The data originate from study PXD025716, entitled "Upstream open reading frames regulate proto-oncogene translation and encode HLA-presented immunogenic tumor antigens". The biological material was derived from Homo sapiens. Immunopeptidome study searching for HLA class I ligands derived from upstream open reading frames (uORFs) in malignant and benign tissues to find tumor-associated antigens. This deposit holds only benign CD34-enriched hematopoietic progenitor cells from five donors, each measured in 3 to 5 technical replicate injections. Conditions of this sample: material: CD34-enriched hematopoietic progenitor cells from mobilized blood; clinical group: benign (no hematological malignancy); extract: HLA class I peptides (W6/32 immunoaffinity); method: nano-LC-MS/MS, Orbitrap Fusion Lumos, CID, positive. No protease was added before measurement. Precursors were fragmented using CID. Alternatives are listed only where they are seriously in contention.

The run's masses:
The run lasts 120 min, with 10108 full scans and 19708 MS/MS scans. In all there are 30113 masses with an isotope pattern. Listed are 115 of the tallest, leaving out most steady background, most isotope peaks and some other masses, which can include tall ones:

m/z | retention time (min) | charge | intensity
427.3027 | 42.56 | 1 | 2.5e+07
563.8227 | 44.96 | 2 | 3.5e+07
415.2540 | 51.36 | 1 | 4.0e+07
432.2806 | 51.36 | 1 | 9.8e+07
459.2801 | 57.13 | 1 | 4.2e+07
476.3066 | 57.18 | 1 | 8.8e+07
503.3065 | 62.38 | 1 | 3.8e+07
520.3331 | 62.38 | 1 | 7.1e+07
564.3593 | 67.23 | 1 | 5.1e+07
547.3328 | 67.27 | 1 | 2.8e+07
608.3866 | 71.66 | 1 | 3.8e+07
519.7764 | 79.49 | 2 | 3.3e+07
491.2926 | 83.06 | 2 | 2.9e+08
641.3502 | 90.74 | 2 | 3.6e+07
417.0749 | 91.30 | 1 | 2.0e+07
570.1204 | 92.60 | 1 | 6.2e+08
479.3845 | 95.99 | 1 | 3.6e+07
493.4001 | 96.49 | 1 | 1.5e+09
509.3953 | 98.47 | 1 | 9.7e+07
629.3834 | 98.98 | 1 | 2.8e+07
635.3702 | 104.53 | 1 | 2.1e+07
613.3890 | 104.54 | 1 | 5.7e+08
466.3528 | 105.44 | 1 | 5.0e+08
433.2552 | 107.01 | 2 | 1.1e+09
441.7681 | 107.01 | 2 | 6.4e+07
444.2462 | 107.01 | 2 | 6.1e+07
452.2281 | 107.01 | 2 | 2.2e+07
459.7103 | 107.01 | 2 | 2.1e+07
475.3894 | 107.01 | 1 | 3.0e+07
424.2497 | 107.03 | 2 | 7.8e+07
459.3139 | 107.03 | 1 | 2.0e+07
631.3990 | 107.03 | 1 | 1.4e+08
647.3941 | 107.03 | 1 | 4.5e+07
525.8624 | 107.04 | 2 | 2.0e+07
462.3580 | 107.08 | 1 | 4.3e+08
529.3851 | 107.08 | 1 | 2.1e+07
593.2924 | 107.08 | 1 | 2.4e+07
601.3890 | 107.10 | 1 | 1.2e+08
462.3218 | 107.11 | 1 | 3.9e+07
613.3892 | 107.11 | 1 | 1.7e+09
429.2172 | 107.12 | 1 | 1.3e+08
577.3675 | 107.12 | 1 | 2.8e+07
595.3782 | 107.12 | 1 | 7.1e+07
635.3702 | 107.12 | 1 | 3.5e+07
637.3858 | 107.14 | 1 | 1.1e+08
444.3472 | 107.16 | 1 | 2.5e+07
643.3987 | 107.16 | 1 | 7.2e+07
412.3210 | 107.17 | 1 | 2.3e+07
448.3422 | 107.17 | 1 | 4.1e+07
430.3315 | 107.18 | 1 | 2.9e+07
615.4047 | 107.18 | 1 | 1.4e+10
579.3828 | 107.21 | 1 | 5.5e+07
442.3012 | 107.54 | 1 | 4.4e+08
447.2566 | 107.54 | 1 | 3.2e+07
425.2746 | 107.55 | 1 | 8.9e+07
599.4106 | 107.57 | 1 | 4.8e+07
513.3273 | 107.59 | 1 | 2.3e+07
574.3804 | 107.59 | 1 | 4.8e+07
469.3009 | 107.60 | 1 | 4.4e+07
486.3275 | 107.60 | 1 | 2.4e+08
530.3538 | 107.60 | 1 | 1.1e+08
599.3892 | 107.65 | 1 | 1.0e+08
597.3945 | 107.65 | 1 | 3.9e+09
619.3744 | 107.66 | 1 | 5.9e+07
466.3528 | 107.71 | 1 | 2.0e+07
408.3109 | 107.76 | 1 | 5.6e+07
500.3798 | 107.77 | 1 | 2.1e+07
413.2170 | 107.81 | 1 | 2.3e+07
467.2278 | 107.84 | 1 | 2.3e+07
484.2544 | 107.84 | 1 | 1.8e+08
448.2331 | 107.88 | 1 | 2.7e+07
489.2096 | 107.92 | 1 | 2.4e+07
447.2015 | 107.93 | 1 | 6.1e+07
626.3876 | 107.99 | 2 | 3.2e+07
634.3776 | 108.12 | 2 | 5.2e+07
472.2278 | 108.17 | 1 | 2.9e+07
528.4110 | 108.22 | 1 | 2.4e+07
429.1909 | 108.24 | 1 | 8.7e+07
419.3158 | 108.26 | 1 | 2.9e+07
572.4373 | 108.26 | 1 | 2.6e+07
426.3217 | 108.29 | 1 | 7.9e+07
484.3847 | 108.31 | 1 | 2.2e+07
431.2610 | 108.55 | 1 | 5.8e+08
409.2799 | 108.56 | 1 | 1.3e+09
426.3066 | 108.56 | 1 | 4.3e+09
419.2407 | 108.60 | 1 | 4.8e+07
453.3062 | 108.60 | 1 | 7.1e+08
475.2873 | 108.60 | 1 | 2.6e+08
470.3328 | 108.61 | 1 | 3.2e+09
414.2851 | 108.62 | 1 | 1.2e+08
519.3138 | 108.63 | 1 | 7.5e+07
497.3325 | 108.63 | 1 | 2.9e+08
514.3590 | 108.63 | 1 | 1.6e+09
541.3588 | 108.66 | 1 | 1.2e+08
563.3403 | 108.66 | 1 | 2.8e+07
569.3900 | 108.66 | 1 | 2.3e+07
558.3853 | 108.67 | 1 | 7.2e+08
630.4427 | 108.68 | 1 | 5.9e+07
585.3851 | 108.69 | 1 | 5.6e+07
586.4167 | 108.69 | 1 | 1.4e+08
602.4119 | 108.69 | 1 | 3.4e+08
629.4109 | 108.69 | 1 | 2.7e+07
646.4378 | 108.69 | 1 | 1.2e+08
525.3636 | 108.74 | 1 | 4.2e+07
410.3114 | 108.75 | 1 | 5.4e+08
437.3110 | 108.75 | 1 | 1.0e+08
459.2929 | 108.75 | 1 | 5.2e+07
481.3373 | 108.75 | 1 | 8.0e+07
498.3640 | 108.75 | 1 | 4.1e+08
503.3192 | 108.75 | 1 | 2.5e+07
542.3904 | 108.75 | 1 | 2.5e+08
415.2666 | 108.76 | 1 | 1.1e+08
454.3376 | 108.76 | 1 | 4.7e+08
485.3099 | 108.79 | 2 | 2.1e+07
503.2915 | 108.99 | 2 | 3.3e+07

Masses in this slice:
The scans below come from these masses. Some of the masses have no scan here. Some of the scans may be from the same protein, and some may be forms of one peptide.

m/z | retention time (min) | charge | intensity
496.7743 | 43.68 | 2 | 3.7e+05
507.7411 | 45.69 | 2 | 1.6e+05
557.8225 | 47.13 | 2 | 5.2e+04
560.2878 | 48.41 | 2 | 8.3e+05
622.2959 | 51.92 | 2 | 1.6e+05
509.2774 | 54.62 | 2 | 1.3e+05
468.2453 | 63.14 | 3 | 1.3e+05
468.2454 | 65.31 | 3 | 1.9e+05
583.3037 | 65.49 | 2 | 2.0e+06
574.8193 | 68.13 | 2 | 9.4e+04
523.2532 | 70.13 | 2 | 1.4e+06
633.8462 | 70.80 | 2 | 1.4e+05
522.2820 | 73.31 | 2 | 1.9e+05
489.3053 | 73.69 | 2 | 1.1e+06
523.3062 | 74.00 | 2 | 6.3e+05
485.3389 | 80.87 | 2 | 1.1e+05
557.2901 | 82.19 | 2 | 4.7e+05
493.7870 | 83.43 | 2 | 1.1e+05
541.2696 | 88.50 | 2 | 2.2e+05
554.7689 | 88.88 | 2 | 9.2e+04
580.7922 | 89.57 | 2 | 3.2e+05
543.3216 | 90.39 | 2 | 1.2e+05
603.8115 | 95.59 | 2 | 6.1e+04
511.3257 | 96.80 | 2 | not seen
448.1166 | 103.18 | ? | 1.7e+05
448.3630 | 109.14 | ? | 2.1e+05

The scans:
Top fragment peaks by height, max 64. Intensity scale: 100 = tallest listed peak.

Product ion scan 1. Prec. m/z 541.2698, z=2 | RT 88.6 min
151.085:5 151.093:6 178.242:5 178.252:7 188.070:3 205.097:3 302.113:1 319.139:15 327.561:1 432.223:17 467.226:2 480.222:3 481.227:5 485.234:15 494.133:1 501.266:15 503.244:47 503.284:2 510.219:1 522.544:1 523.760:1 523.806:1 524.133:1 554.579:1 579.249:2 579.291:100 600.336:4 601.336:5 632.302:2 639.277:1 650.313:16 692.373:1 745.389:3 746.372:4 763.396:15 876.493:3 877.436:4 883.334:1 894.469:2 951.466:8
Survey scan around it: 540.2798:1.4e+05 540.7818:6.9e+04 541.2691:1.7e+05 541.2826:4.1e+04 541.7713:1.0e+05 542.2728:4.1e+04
Marked peaks: y1 = 205.10, y2-NH3 = 302.11, y2 = 319.14, y3 = 432.22, b5-H2O = 485.23, b5 = 503.24, y4 = 579.29, b6-H2O = 632.30, b6 = 650.31, y5 = 692.37, b7-H2O = 745.39, b7-NH3 = 746.37, b7 = 763.40, b8 = 877.44
Match: TSNSIFINW, probability 0.99
Source protein: Testis-expressed protein 10 (TEX10, Q9NXF1)

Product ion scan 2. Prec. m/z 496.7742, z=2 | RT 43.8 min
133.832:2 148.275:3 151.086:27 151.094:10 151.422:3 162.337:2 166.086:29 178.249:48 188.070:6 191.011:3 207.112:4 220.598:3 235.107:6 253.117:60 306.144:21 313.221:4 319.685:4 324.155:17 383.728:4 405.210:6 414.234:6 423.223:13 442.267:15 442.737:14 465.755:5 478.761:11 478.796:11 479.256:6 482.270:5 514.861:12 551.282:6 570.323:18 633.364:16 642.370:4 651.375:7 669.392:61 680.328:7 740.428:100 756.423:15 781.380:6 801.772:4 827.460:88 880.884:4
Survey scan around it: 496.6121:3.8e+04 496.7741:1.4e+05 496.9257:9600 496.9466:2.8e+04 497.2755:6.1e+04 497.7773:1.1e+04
Marked peaks: y1 = 166.09, y2-H2O = 235.11, y2 = 253.12, y3-H2O = 306.14, b3 = 313.22, y3 = 324.16, y4-H2O = 405.21, b8(2+) = 414.23, y4 = 423.22, b4 = 442.27, y5 = 551.28, b5 = 570.32, b6-H2O = 651.38, b6 = 669.39, y6 = 680.33, b7 = 740.43, b8 = 827.46
Match: KIAEQVASF, probability 0.99
Source protein: Catenin alpha-1 (CTNNA1, P35221)

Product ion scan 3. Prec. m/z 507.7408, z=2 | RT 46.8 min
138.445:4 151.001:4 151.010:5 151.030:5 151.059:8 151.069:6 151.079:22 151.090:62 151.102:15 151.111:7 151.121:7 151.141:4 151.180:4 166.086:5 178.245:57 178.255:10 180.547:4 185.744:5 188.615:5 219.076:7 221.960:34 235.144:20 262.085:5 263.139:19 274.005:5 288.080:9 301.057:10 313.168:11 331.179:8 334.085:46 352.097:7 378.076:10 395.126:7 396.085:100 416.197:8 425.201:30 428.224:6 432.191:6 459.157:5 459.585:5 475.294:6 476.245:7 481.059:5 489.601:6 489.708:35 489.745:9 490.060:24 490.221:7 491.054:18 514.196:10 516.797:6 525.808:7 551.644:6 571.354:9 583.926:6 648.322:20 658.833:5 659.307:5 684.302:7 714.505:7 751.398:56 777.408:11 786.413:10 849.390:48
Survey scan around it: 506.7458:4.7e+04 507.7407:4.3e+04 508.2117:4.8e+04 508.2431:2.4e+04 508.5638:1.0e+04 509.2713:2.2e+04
Marked peaks: y1 = 166.09, b3-H2O = 313.17, b3 = 331.18, b8-H2O(2+) = 416.20, b8(2+) = 425.20, y4 = 514.20, b6 = 648.32, y6 = 684.30, b8 = 849.39
Match: KAMGIM(+15.99)NSF, probability 0.99
Source protein: Histone H2B type 1-D (H2BC5, P58876) (or a close relative)

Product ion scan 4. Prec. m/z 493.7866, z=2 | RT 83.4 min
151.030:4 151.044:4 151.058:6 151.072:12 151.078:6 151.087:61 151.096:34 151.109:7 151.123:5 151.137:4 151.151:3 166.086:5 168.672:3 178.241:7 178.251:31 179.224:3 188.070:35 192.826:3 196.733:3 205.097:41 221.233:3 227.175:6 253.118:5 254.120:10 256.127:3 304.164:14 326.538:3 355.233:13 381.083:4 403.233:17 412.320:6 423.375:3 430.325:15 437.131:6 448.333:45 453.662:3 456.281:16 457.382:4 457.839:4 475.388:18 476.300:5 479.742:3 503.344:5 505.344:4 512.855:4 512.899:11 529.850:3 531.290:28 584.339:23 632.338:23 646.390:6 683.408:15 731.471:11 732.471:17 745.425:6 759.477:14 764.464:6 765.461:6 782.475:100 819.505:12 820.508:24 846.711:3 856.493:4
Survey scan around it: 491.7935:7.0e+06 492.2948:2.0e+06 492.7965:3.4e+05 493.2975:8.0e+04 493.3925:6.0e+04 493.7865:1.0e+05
Marked peaks: y1 = 205.10, y2 = 304.16, b4 = 355.23, y3 = 403.23, b5 = 456.28, y4 = 531.29, b6 = 584.34, y5 = 632.34, b7 = 683.41, y6 = 745.43, b8-H2O = 764.46, b8 = 782.48
Match: AAVLTQVVW, probability 0.99
Source protein: Sigma non-opioid intracellular receptor 1 (SIGMAR1, Q99720)

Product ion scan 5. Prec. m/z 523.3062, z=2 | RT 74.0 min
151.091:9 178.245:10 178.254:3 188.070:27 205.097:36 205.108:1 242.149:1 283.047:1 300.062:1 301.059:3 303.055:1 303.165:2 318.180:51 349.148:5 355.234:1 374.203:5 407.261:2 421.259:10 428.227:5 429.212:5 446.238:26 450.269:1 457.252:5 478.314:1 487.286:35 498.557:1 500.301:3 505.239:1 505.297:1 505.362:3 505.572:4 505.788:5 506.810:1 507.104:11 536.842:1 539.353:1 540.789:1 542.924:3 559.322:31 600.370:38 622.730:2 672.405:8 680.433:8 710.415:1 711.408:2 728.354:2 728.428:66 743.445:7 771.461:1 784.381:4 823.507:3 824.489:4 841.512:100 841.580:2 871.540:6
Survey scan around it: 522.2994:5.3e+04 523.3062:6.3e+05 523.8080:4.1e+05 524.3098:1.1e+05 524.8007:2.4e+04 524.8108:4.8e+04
Marked peaks: y1 = 205.10, int. LQ = 242.15, b3 = 303.17, y2 = 318.18, int. LLQ = 355.23, b4 = 374.20, b8(2+) = 421.26, y3-H2O = 428.23, y3-NH3 = 429.21, y3 = 446.24, b5 = 487.29, y4 = 559.32, b6 = 600.37, y5 = 672.41, b7-H2O = 710.42, b7-NH3 = 711.41, b7 = 728.43, y6 = 743.45, b8-H2O = 823.51, b8-NH3 = 824.49, b8 = 841.51, y7 = 871.54
Match: SSKALLQLW, probability 0.99
Source protein: Nesprin-1 (SYNE1, Q8NF91)

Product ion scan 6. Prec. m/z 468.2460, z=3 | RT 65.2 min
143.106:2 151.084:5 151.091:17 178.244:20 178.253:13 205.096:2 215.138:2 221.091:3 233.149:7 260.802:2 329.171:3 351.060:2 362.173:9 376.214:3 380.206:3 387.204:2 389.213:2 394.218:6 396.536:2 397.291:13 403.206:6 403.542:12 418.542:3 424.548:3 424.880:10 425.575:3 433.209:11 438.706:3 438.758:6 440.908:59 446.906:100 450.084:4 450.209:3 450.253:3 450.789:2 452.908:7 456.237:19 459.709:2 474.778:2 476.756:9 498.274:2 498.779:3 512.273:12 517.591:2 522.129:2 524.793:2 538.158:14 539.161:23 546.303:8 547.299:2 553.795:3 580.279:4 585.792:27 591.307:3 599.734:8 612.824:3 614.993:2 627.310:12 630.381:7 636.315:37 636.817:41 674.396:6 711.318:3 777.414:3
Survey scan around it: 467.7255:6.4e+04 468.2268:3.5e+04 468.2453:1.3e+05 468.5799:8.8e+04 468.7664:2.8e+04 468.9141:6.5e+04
Marked peaks: y2-H2O = 215.14, y2 = 233.15, y3-H2O = 362.17, b6-H2O(2+) = 394.22, y4-H2O = 433.21, b7(2+) = 476.76, b8(2+) = 512.27, b4 = 546.30, y5-H2O = 580.28, b9(2+) = 585.79, b10-H2O(2+) = 627.31, b10(2+) = 636.32, b10(2+) iso1 = 636.82, b5 = 674.40, y6-H2O = 711.32
Match: RIFEKMFAM(+15.99)TL, probability 0.99
Source protein: Nck-associated protein 1-like (NCKAP1L, P55160)

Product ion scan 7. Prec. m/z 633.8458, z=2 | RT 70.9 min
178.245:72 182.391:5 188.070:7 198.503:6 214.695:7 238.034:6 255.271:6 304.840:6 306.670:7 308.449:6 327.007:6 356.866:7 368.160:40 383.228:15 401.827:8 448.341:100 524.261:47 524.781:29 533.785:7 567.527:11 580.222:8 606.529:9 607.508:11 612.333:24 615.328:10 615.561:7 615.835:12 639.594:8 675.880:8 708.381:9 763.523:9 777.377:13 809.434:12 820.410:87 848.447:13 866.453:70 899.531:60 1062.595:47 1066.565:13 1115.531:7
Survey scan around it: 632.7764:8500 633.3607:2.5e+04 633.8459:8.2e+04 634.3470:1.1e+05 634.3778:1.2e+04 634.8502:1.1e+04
Marked peaks: y2 = 368.16, b4-H2O = 383.23, y3 = 524.26, y9-H2O(2+) = 524.78, y9(2+) = 533.79, b7-H2O = 612.33, y5 = 708.38, y6 = 809.43, y7-H2O = 848.45, y7 = 866.45, b9 = 899.53, b10 = 1062.60, y9 = 1066.57
Match: VTSIGTAIRYW, probability 0.99
Source protein: E3 ubiquitin-protein ligase MARCHF6 (MARCHF6, O60337)

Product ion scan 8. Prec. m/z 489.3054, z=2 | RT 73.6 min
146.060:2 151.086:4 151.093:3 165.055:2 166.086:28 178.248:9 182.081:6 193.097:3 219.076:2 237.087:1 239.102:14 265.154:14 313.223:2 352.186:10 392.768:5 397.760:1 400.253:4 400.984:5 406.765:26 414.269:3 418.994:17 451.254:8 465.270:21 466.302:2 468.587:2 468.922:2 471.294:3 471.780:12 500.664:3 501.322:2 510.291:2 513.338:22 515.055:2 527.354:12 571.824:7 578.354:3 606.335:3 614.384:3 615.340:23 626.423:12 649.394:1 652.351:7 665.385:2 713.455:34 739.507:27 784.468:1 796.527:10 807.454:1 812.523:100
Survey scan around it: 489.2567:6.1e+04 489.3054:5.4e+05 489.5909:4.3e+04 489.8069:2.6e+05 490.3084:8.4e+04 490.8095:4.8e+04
Marked peaks: y1 = 166.09, y2 = 265.15, b3 = 313.22, b8-H2O(2+) = 397.76, b8(2+) = 406.77, b4 = 414.27, y4 = 451.25, b5 = 527.35, b6 = 614.38, y6 = 665.39, b7 = 713.46, b8 = 812.52
Match: KALTLSVVF, probability 0.95
Source protein: Solute carrier family 38 member 10 (SLC38A10, Q9HBR0)
Probably mixed in: KSLALLLGY/2 at m/z 489.31, with y1 = 182.08, y2 = 239.10, y3 = 352.19, b4 = 400.25, y4 = 465.27, b5 = 513.34, y5 = 578.35, b6 = 626.42, y6 = 649.39, b7 = 739.51, b8 = 796.53

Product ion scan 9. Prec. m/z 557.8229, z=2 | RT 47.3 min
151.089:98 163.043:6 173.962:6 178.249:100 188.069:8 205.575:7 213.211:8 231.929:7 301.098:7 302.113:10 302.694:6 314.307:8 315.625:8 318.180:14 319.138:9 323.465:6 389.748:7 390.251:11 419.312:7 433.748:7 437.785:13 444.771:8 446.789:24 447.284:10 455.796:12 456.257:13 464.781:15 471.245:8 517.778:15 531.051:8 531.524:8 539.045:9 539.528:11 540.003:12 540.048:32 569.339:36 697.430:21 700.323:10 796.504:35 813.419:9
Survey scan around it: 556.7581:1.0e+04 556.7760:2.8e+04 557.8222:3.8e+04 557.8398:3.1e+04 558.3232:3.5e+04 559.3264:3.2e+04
Marked peaks: y2-NH3 = 302.11, y2 = 319.14, b7-H2O(2+) = 389.75, b4 = 456.26, b5 = 569.34, b6 = 697.43, b7 = 796.50
Match: RVAEIKVNW, probability 0.99
Source protein: Serine/threonine-protein kinase SMG1 (SMG1, Q96Q15)

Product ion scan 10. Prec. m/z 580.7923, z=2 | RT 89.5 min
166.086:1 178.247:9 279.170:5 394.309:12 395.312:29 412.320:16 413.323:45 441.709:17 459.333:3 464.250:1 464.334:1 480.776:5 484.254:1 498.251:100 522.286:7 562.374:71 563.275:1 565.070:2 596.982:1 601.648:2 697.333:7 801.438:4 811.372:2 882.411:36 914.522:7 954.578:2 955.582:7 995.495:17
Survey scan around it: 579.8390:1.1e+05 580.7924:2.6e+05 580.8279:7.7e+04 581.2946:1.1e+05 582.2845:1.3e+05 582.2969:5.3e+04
Marked peaks: y1 = 166.09, y2 = 279.17, b8(2+) = 441.71, y4 = 464.25, b9(2+) = 498.25, b6 = 697.33, b7 = 811.37, b8 = 882.41, b9 = 995.50
Match: HSMLDINALF, probability 0.90
Source protein: Biogenesis of lysosome-related organelles complex 1 subunit 6 (BLOC1S6, Q9UL45)

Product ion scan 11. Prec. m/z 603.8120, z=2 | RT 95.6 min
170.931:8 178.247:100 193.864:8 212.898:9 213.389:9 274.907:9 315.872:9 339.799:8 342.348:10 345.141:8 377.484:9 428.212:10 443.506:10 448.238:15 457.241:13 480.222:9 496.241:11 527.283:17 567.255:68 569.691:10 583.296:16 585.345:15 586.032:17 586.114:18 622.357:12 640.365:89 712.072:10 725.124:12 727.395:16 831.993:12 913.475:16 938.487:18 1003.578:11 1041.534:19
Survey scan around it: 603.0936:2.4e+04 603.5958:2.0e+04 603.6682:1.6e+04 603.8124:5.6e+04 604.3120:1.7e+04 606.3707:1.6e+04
Marked peaks: b4 = 428.21, y3 = 480.22, b5 = 527.28, y4 = 567.26, b6-H2O = 622.36, b6 = 640.37, b7 = 727.40, b8 = 913.48, b9 = 1041.53
Match: QVAEVLSWQF, probability 0.99
Source protein: Signal transducer and activator of transcription 3 (STAT3, P40763)

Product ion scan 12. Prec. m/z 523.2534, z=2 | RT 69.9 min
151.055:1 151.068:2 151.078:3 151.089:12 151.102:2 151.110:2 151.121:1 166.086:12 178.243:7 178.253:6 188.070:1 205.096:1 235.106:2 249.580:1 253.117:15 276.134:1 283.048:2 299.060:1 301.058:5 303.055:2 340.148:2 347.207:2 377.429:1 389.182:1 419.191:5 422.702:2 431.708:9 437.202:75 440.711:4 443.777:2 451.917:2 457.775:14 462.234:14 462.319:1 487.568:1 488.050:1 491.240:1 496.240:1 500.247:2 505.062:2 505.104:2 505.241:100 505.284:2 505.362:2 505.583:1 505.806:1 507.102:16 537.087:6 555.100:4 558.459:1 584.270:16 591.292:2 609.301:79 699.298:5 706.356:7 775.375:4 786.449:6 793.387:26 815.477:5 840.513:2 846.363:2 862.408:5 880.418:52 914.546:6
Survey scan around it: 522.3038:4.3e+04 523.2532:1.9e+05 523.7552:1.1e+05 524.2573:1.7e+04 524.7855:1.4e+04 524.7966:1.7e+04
Marked peaks: y1 = 166.09, y2-H2O = 235.11, y2 = 253.12, y3 = 340.15, b3 = 347.21, y4-H2O = 419.19, b8-H2O(2+) = 431.71, y4 = 437.20, b8(2+) = 440.71, b4 = 462.23, y5 = 584.27, b5-H2O = 591.29, b5 = 609.30, y6 = 699.30, b6 = 706.36, b7-H2O = 775.38, b7 = 793.39, y7 = 846.36, b8-H2O = 862.41, b8 = 880.42
Match: KAFDFPSSF, probability 0.99
Source protein: Zinc finger protein 627 (ZNF627, Q7L945)

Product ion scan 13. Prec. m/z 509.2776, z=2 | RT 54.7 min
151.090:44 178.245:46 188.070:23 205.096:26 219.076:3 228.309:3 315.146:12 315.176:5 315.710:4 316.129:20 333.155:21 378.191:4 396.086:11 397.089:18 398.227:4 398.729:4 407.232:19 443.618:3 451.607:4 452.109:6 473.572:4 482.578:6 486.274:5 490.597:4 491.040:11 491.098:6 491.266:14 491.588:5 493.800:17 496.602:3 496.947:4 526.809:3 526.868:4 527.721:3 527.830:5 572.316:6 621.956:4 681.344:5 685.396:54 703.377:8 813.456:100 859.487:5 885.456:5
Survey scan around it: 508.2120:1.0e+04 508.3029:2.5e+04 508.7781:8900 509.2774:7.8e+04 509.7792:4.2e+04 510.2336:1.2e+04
Marked peaks: y1 = 205.10, y2-H2O = 315.15, b3 = 315.18, y2-NH3 = 316.13, y2 = 333.16, b8-H2O(2+) = 398.23, b8-H2O(2+) iso1 = 398.73, b8(2+) = 407.23, b6 = 572.32, b7 = 685.40, y6 = 703.38, b8 = 813.46
Match: GTRSGLIQW, probability 0.99
Source protein: Serine/threonine-protein kinase SMG1 (SMG1, Q96Q15)

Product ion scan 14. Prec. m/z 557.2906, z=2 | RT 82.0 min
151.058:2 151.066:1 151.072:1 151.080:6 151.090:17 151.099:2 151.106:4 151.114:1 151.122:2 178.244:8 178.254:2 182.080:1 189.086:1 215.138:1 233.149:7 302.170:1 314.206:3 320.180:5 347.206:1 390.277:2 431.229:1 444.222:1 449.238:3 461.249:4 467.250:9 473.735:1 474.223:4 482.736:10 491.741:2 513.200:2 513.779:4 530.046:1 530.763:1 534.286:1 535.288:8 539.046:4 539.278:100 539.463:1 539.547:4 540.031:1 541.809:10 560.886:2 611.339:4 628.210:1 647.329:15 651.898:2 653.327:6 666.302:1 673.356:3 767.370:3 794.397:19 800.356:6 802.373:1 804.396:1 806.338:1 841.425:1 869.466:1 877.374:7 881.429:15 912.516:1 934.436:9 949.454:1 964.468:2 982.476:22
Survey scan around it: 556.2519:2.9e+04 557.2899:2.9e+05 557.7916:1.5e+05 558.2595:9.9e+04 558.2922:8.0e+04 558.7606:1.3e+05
Marked peaks: y2-H2O = 215.14, y2 = 233.15, y3-H2O = 302.17, y3 = 320.18, b3 = 347.21, b4-NH3 = 444.22, y4-H2O = 449.24, b4 = 461.25, y4 = 467.25, b8-H2O(2+) = 482.74, b8(2+) = 491.74, b5 = 647.33, y5 = 653.33, y6 = 767.37, b6 = 794.40, b7 = 881.43, b8-H2O = 964.47, b8 = 982.48
Match: KAFNWFSTL, probability 0.99
Source protein: Zinc finger protein 100 (ZNF100, Q8IYN0) (or a close relative)

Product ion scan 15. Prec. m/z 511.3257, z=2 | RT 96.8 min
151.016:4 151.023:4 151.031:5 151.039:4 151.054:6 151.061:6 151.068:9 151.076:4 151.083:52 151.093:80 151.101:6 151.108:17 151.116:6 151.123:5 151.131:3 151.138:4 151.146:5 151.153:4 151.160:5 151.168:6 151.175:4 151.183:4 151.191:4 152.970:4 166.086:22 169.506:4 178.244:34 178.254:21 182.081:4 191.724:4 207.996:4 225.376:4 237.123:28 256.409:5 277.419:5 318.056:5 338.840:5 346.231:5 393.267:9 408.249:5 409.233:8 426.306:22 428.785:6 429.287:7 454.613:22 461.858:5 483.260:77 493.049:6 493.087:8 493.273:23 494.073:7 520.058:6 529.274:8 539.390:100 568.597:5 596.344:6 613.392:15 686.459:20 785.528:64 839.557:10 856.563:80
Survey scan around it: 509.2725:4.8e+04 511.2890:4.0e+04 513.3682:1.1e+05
Marked peaks: y1 = 166.09, y2 = 237.12, b7(2+) = 393.27, b4 = 426.31, b8(2+) = 428.79, b8(2+) iso1 = 429.29, y4 = 483.26, b5 = 539.39, y5 = 596.34, b6 = 686.46, b7 = 785.53, b8 = 856.56
Match: KIALLFVAF, probability 0.99
Source protein: Solute carrier family 35 member F2 (SLC35F2, Q8IXU6)

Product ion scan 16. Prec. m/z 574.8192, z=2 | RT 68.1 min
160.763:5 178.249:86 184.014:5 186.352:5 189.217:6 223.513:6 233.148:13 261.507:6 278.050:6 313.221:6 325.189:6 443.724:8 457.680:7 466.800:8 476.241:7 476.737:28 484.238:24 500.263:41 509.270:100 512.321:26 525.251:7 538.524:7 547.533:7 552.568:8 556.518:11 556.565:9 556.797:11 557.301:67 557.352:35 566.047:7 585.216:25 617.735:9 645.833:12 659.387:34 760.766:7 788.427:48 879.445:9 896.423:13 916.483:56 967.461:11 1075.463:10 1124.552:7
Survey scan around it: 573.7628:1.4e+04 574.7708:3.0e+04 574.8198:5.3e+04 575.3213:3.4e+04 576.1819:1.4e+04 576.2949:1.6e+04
Marked peaks: y2 = 233.15, b8-H2O(2+) = 500.26, b8(2+) = 509.27, b4 = 512.32, b5 = 659.39, b6 = 788.43, y7 = 879.45, b7 = 916.48
Match: LRIEFEQTL, probability 0.99
Source protein: E3 ubiquitin-protein ligase BRE1A (RNF20, Q5VTR2)

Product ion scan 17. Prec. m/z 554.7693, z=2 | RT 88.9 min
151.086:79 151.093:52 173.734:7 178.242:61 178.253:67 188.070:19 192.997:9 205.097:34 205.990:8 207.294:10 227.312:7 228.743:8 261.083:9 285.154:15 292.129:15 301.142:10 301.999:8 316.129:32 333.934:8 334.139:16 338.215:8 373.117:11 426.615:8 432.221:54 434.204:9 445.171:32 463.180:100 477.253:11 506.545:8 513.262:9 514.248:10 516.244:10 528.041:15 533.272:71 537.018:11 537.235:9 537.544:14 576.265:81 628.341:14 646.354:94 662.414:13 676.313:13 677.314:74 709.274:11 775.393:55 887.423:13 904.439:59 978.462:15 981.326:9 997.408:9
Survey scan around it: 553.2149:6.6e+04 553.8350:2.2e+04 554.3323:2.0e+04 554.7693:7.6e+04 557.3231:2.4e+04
Marked peaks: y1 = 205.10, b3 = 285.15, y2-H2O = 316.13, y2 = 334.14, b4 = 432.22, y3-H2O = 445.17, y3 = 463.18, b5-NH3 = 516.24, b5 = 533.27, y4 = 576.27, b6-H2O = 628.34, b6 = 646.35, y5 = 677.31, b7 = 775.39, b8-NH3 = 887.42, b8 = 904.44
Match: AVNFTLEEW, probability 0.99
Source protein: Zinc finger protein 627 (ZNF627, Q7L945) (or a close relative)

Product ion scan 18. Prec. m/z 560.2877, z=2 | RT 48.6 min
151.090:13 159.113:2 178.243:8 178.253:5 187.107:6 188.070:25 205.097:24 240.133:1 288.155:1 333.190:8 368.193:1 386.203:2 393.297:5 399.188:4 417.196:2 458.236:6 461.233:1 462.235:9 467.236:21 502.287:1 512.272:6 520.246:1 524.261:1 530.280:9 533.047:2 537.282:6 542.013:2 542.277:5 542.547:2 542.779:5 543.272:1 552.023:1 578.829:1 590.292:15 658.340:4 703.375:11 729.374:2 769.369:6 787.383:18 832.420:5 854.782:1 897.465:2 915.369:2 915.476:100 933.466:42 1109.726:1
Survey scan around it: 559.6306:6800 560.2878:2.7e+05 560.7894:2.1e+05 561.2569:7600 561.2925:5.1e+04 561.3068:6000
Marked peaks: a2 = 159.11, b2 = 187.11, y1 = 205.10, b3 = 288.16, y2 = 333.19, int. QEK-H2O = 368.19, int. QEK = 386.20, b4-H2O = 399.19, b4 = 417.20, y3 = 462.24, y7(2+) = 467.24, a5 = 502.29, b5-H2O = 512.27, b5 = 530.28, y4 = 590.29, b6 = 658.34, y5 = 703.38, b7-H2O = 769.37, b7 = 787.38, y6 = 832.42, b8-H2O = 897.47, b8 = 915.48, y7 = 933.47
Match: SVTEIQEKW, probability 0.99
Source protein: Nucleolar RNA helicase 2 (DDX21, Q9NR30)

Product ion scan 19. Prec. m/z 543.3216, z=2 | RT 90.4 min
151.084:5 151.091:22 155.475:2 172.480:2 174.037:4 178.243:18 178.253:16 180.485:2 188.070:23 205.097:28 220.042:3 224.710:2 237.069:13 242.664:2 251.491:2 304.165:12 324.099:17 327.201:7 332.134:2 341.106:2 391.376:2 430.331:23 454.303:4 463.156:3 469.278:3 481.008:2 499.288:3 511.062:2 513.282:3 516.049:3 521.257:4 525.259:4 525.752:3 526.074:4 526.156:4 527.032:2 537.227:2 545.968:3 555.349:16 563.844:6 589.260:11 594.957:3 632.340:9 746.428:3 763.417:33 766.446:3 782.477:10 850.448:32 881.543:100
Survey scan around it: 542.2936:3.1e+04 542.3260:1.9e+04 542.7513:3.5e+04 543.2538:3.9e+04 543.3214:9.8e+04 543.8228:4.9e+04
Compared with scan 4, the neutral mass is about 99.07 Da heavier. Recurring here: scan 4's y1, y2 and y5. Shifted by that mass: that scan's b4 to 454.30 (b5 here), b5 to 555.35 (b6 here), b7 to 782.48 (b8 here), b8 to 881.54 (b9 here).
Marked peaks: y1 = 205.10, y2 = 304.17, int. QVV = 327.20, b5 = 454.30, y4-H2O = 513.28, b6 = 555.35, y5 = 632.34, b8 = 782.48, b9 = 881.54
Match: VAAVLTQVVW, probability 0.90
Source protein: Sigma non-opioid intracellular receptor 1 (SIGMAR1, Q99720)

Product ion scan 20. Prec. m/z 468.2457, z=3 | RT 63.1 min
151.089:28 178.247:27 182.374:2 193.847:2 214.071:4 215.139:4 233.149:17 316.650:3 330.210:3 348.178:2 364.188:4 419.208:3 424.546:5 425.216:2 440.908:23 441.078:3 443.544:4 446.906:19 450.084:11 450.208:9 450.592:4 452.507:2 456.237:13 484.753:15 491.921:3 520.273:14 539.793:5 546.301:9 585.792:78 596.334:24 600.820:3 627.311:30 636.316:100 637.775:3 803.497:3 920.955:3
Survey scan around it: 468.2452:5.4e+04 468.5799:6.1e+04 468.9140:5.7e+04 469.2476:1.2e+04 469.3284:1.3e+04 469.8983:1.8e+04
Same precursor as scan 6, but 2 min earlier. A modification may sit on another residue here, which would move the fragments between the two sites. The peaks in common include scan 6's b4, b9(2+), b10(2+) and y2.
Marked peaks: y2-H2O = 215.14, y2 = 233.15, y3 = 364.19, b7(2+) = 484.75, b8(2+) = 520.27, b4 = 546.30, b9(2+) = 585.79, b10-H2O(2+) = 627.31, b10(2+) = 636.32
Match: RIFEKM(+15.99)FAMTL, probability 0.99
Source protein: Nck-associated protein 1-like (NCKAP1L, P55160)

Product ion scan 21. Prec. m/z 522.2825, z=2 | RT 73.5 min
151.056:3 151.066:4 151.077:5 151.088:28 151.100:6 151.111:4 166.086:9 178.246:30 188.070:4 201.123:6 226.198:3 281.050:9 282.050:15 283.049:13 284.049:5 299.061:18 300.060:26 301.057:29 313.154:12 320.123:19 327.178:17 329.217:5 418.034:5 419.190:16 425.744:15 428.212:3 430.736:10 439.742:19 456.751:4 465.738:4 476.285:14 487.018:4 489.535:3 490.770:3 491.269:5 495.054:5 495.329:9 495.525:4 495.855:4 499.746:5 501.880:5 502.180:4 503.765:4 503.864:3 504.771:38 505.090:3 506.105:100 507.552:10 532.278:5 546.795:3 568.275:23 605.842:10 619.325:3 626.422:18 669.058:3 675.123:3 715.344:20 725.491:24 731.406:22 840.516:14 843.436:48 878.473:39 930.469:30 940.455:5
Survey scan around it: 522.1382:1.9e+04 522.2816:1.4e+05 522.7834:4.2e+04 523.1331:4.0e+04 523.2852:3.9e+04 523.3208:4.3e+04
Marked peaks: y1 = 166.09, b2 = 201.12, y2 = 313.15, b3 = 329.22, b8-H2O(2+) = 430.74, b8(2+) = 439.74, y8(2+) = 465.74, b4 = 476.29, y5 = 568.28, y6 = 715.34, b7 = 731.41, y7 = 843.44, b8 = 878.47, y8 = 930.47
Match: ISKFPSAFF, probability 0.99
Source protein: Dedicator of cytokinesis protein 11 (DOCK11, Q5JSL3)

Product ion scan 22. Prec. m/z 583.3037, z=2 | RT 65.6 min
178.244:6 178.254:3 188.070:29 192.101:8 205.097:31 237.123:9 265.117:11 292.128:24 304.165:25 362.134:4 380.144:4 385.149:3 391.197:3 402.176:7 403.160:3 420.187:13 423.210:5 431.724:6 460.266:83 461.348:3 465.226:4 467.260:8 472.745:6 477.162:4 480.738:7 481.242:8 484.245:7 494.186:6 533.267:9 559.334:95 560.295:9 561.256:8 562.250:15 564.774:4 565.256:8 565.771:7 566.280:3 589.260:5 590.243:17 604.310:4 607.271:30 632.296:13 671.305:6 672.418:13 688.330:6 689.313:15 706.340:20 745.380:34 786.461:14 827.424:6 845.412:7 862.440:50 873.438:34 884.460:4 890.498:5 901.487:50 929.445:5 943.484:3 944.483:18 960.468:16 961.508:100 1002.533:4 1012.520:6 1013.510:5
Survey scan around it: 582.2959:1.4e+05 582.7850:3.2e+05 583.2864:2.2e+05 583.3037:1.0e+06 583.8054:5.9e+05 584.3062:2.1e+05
Marked peaks: y1 = 205.10, a2 = 237.12, b2 = 265.12, y2 = 304.17, b3-H2O = 362.13, b3 = 380.14, b7-NH3(2+) = 423.21, b7(2+) = 431.72, y3 = 460.27, b8-NH3(2+) = 472.75, b4-NH3 = 477.16, b4 = 494.19, y4 = 559.33, b5-H2O = 589.26, b5-NH3 = 590.24, b5 = 607.27, y5 = 672.42, b6-H2O = 688.33, b6-NH3 = 689.31, b6 = 706.34, y6 = 786.46, b7-NH3 = 845.41, b7 = 862.44, y7-NH3 = 884.46, y7 = 901.49, b8-NH3 = 944.48, b8 = 961.51, y8 = 1002.53
Match: YTDNLVRVW, probability 0.99
Source protein: Small ribosomal subunit protein RACK1 (RACK1, P63244)
Probably mixed in: RM(+15.99)WAAIQSW/2 at m/z 582.78, with y2 = 292.13, y3 = 420.19, y4 = 533.27, b4 = 561.26, y5 = 604.31, b5 = 632.30, b6 = 745.38, b7 = 873.44, b8 = 960.47

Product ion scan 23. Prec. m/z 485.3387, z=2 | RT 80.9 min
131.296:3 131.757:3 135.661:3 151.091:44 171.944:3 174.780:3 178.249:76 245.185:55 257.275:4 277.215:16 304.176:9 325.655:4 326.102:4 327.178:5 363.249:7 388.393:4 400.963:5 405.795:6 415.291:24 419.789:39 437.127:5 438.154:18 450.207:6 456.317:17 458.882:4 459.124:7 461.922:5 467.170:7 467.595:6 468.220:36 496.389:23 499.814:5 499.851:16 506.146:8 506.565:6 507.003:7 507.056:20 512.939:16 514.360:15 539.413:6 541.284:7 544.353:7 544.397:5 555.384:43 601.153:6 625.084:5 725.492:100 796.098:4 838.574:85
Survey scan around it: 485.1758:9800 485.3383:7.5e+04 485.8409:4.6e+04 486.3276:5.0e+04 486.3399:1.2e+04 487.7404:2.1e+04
Marked peaks: y2 = 245.19, b7(2+) = 363.25, y4 = 415.29, b8(2+) = 419.79, b4 = 456.32, y5 = 514.36, b5 = 555.38, b7 = 725.49, b8 = 838.57
Match: KTLIVAVLL, probability 0.99
Source protein: E3 ubiquitin-protein ligase MARCHF6 (MARCHF6, O60337)

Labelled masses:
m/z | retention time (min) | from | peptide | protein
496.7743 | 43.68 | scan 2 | KIAEQVASF | CTNNA1
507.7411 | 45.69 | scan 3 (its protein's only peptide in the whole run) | KAMGIM(+15.99)NSF | H2BC5 (or a close relative) (rests on one peptide)
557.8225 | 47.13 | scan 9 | RVAEIKVNW | SMG1
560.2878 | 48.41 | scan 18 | SVTEIQEKW | DDX21
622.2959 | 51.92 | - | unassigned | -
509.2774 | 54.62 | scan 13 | GTRSGLIQW | SMG1
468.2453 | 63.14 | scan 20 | RIFEKM(+15.99)FAMTL | NCKAP1L
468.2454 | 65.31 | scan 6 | RIFEKMFAM(+15.99)TL | NCKAP1L
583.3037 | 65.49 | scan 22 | YTDNLVRVW | RACK1
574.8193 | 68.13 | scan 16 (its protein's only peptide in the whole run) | LRIEFEQTL | RNF20 (rests on one peptide)
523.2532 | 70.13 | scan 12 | KAFDFPSSF | ZNF627
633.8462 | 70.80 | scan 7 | VTSIGTAIRYW | MARCHF6
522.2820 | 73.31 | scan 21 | ISKFPSAFF | DOCK11
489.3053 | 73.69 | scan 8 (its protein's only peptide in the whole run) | KALTLSVVF | SLC38A10 (rests on one peptide)
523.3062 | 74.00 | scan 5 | SSKALLQLW | SYNE1
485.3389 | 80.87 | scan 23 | KTLIVAVLL | MARCHF6
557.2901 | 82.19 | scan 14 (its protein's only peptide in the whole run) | KAFNWFSTL | ZNF100 (or a close relative) (rests on one peptide)
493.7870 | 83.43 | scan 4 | AAVLTQVVW | SIGMAR1
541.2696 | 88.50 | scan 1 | TSNSIFINW | TEX10
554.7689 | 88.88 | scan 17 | AVNFTLEEW | ZNF627 (or a close relative)
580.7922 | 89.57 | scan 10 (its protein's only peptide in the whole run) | HSMLDINALF | BLOC1S6 (rests on one peptide)
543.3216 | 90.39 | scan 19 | VAAVLTQVVW | SIGMAR1
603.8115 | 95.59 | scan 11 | QVAEVLSWQF | STAT3
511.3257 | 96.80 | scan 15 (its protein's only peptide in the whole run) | KIALLFVAF | SLC35F2 (rests on one peptide)
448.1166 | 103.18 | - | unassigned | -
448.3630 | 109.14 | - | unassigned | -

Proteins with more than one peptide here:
- Scans 4 and 19: 2 peptides of Sigma non-opioid intracellular receptor 1 (SIGMAR1, Q99720). These scans cover residues 18-27 of its 223 residues.
- Scans 7 and 23: 2 peptides of E3 ubiquitin-protein ligase MARCHF6 (MARCHF6, O60337). These scans cover residues 83-93 and 719-727 of its 910 residues.
- Scans 9 and 13: 2 peptides of Serine/threonine-protein kinase SMG1 (SMG1, Q96Q15). These scans cover residues 2199-2207 and 2466-2474 of its 3661 residues.
- Scans 12 and 17: 2 peptides of Zinc finger protein 627 (ZNF627, Q7L945). These scans cover residues 10-18 and 342-350 of its 461 residues. 1 of the peptides could also come from a close relative.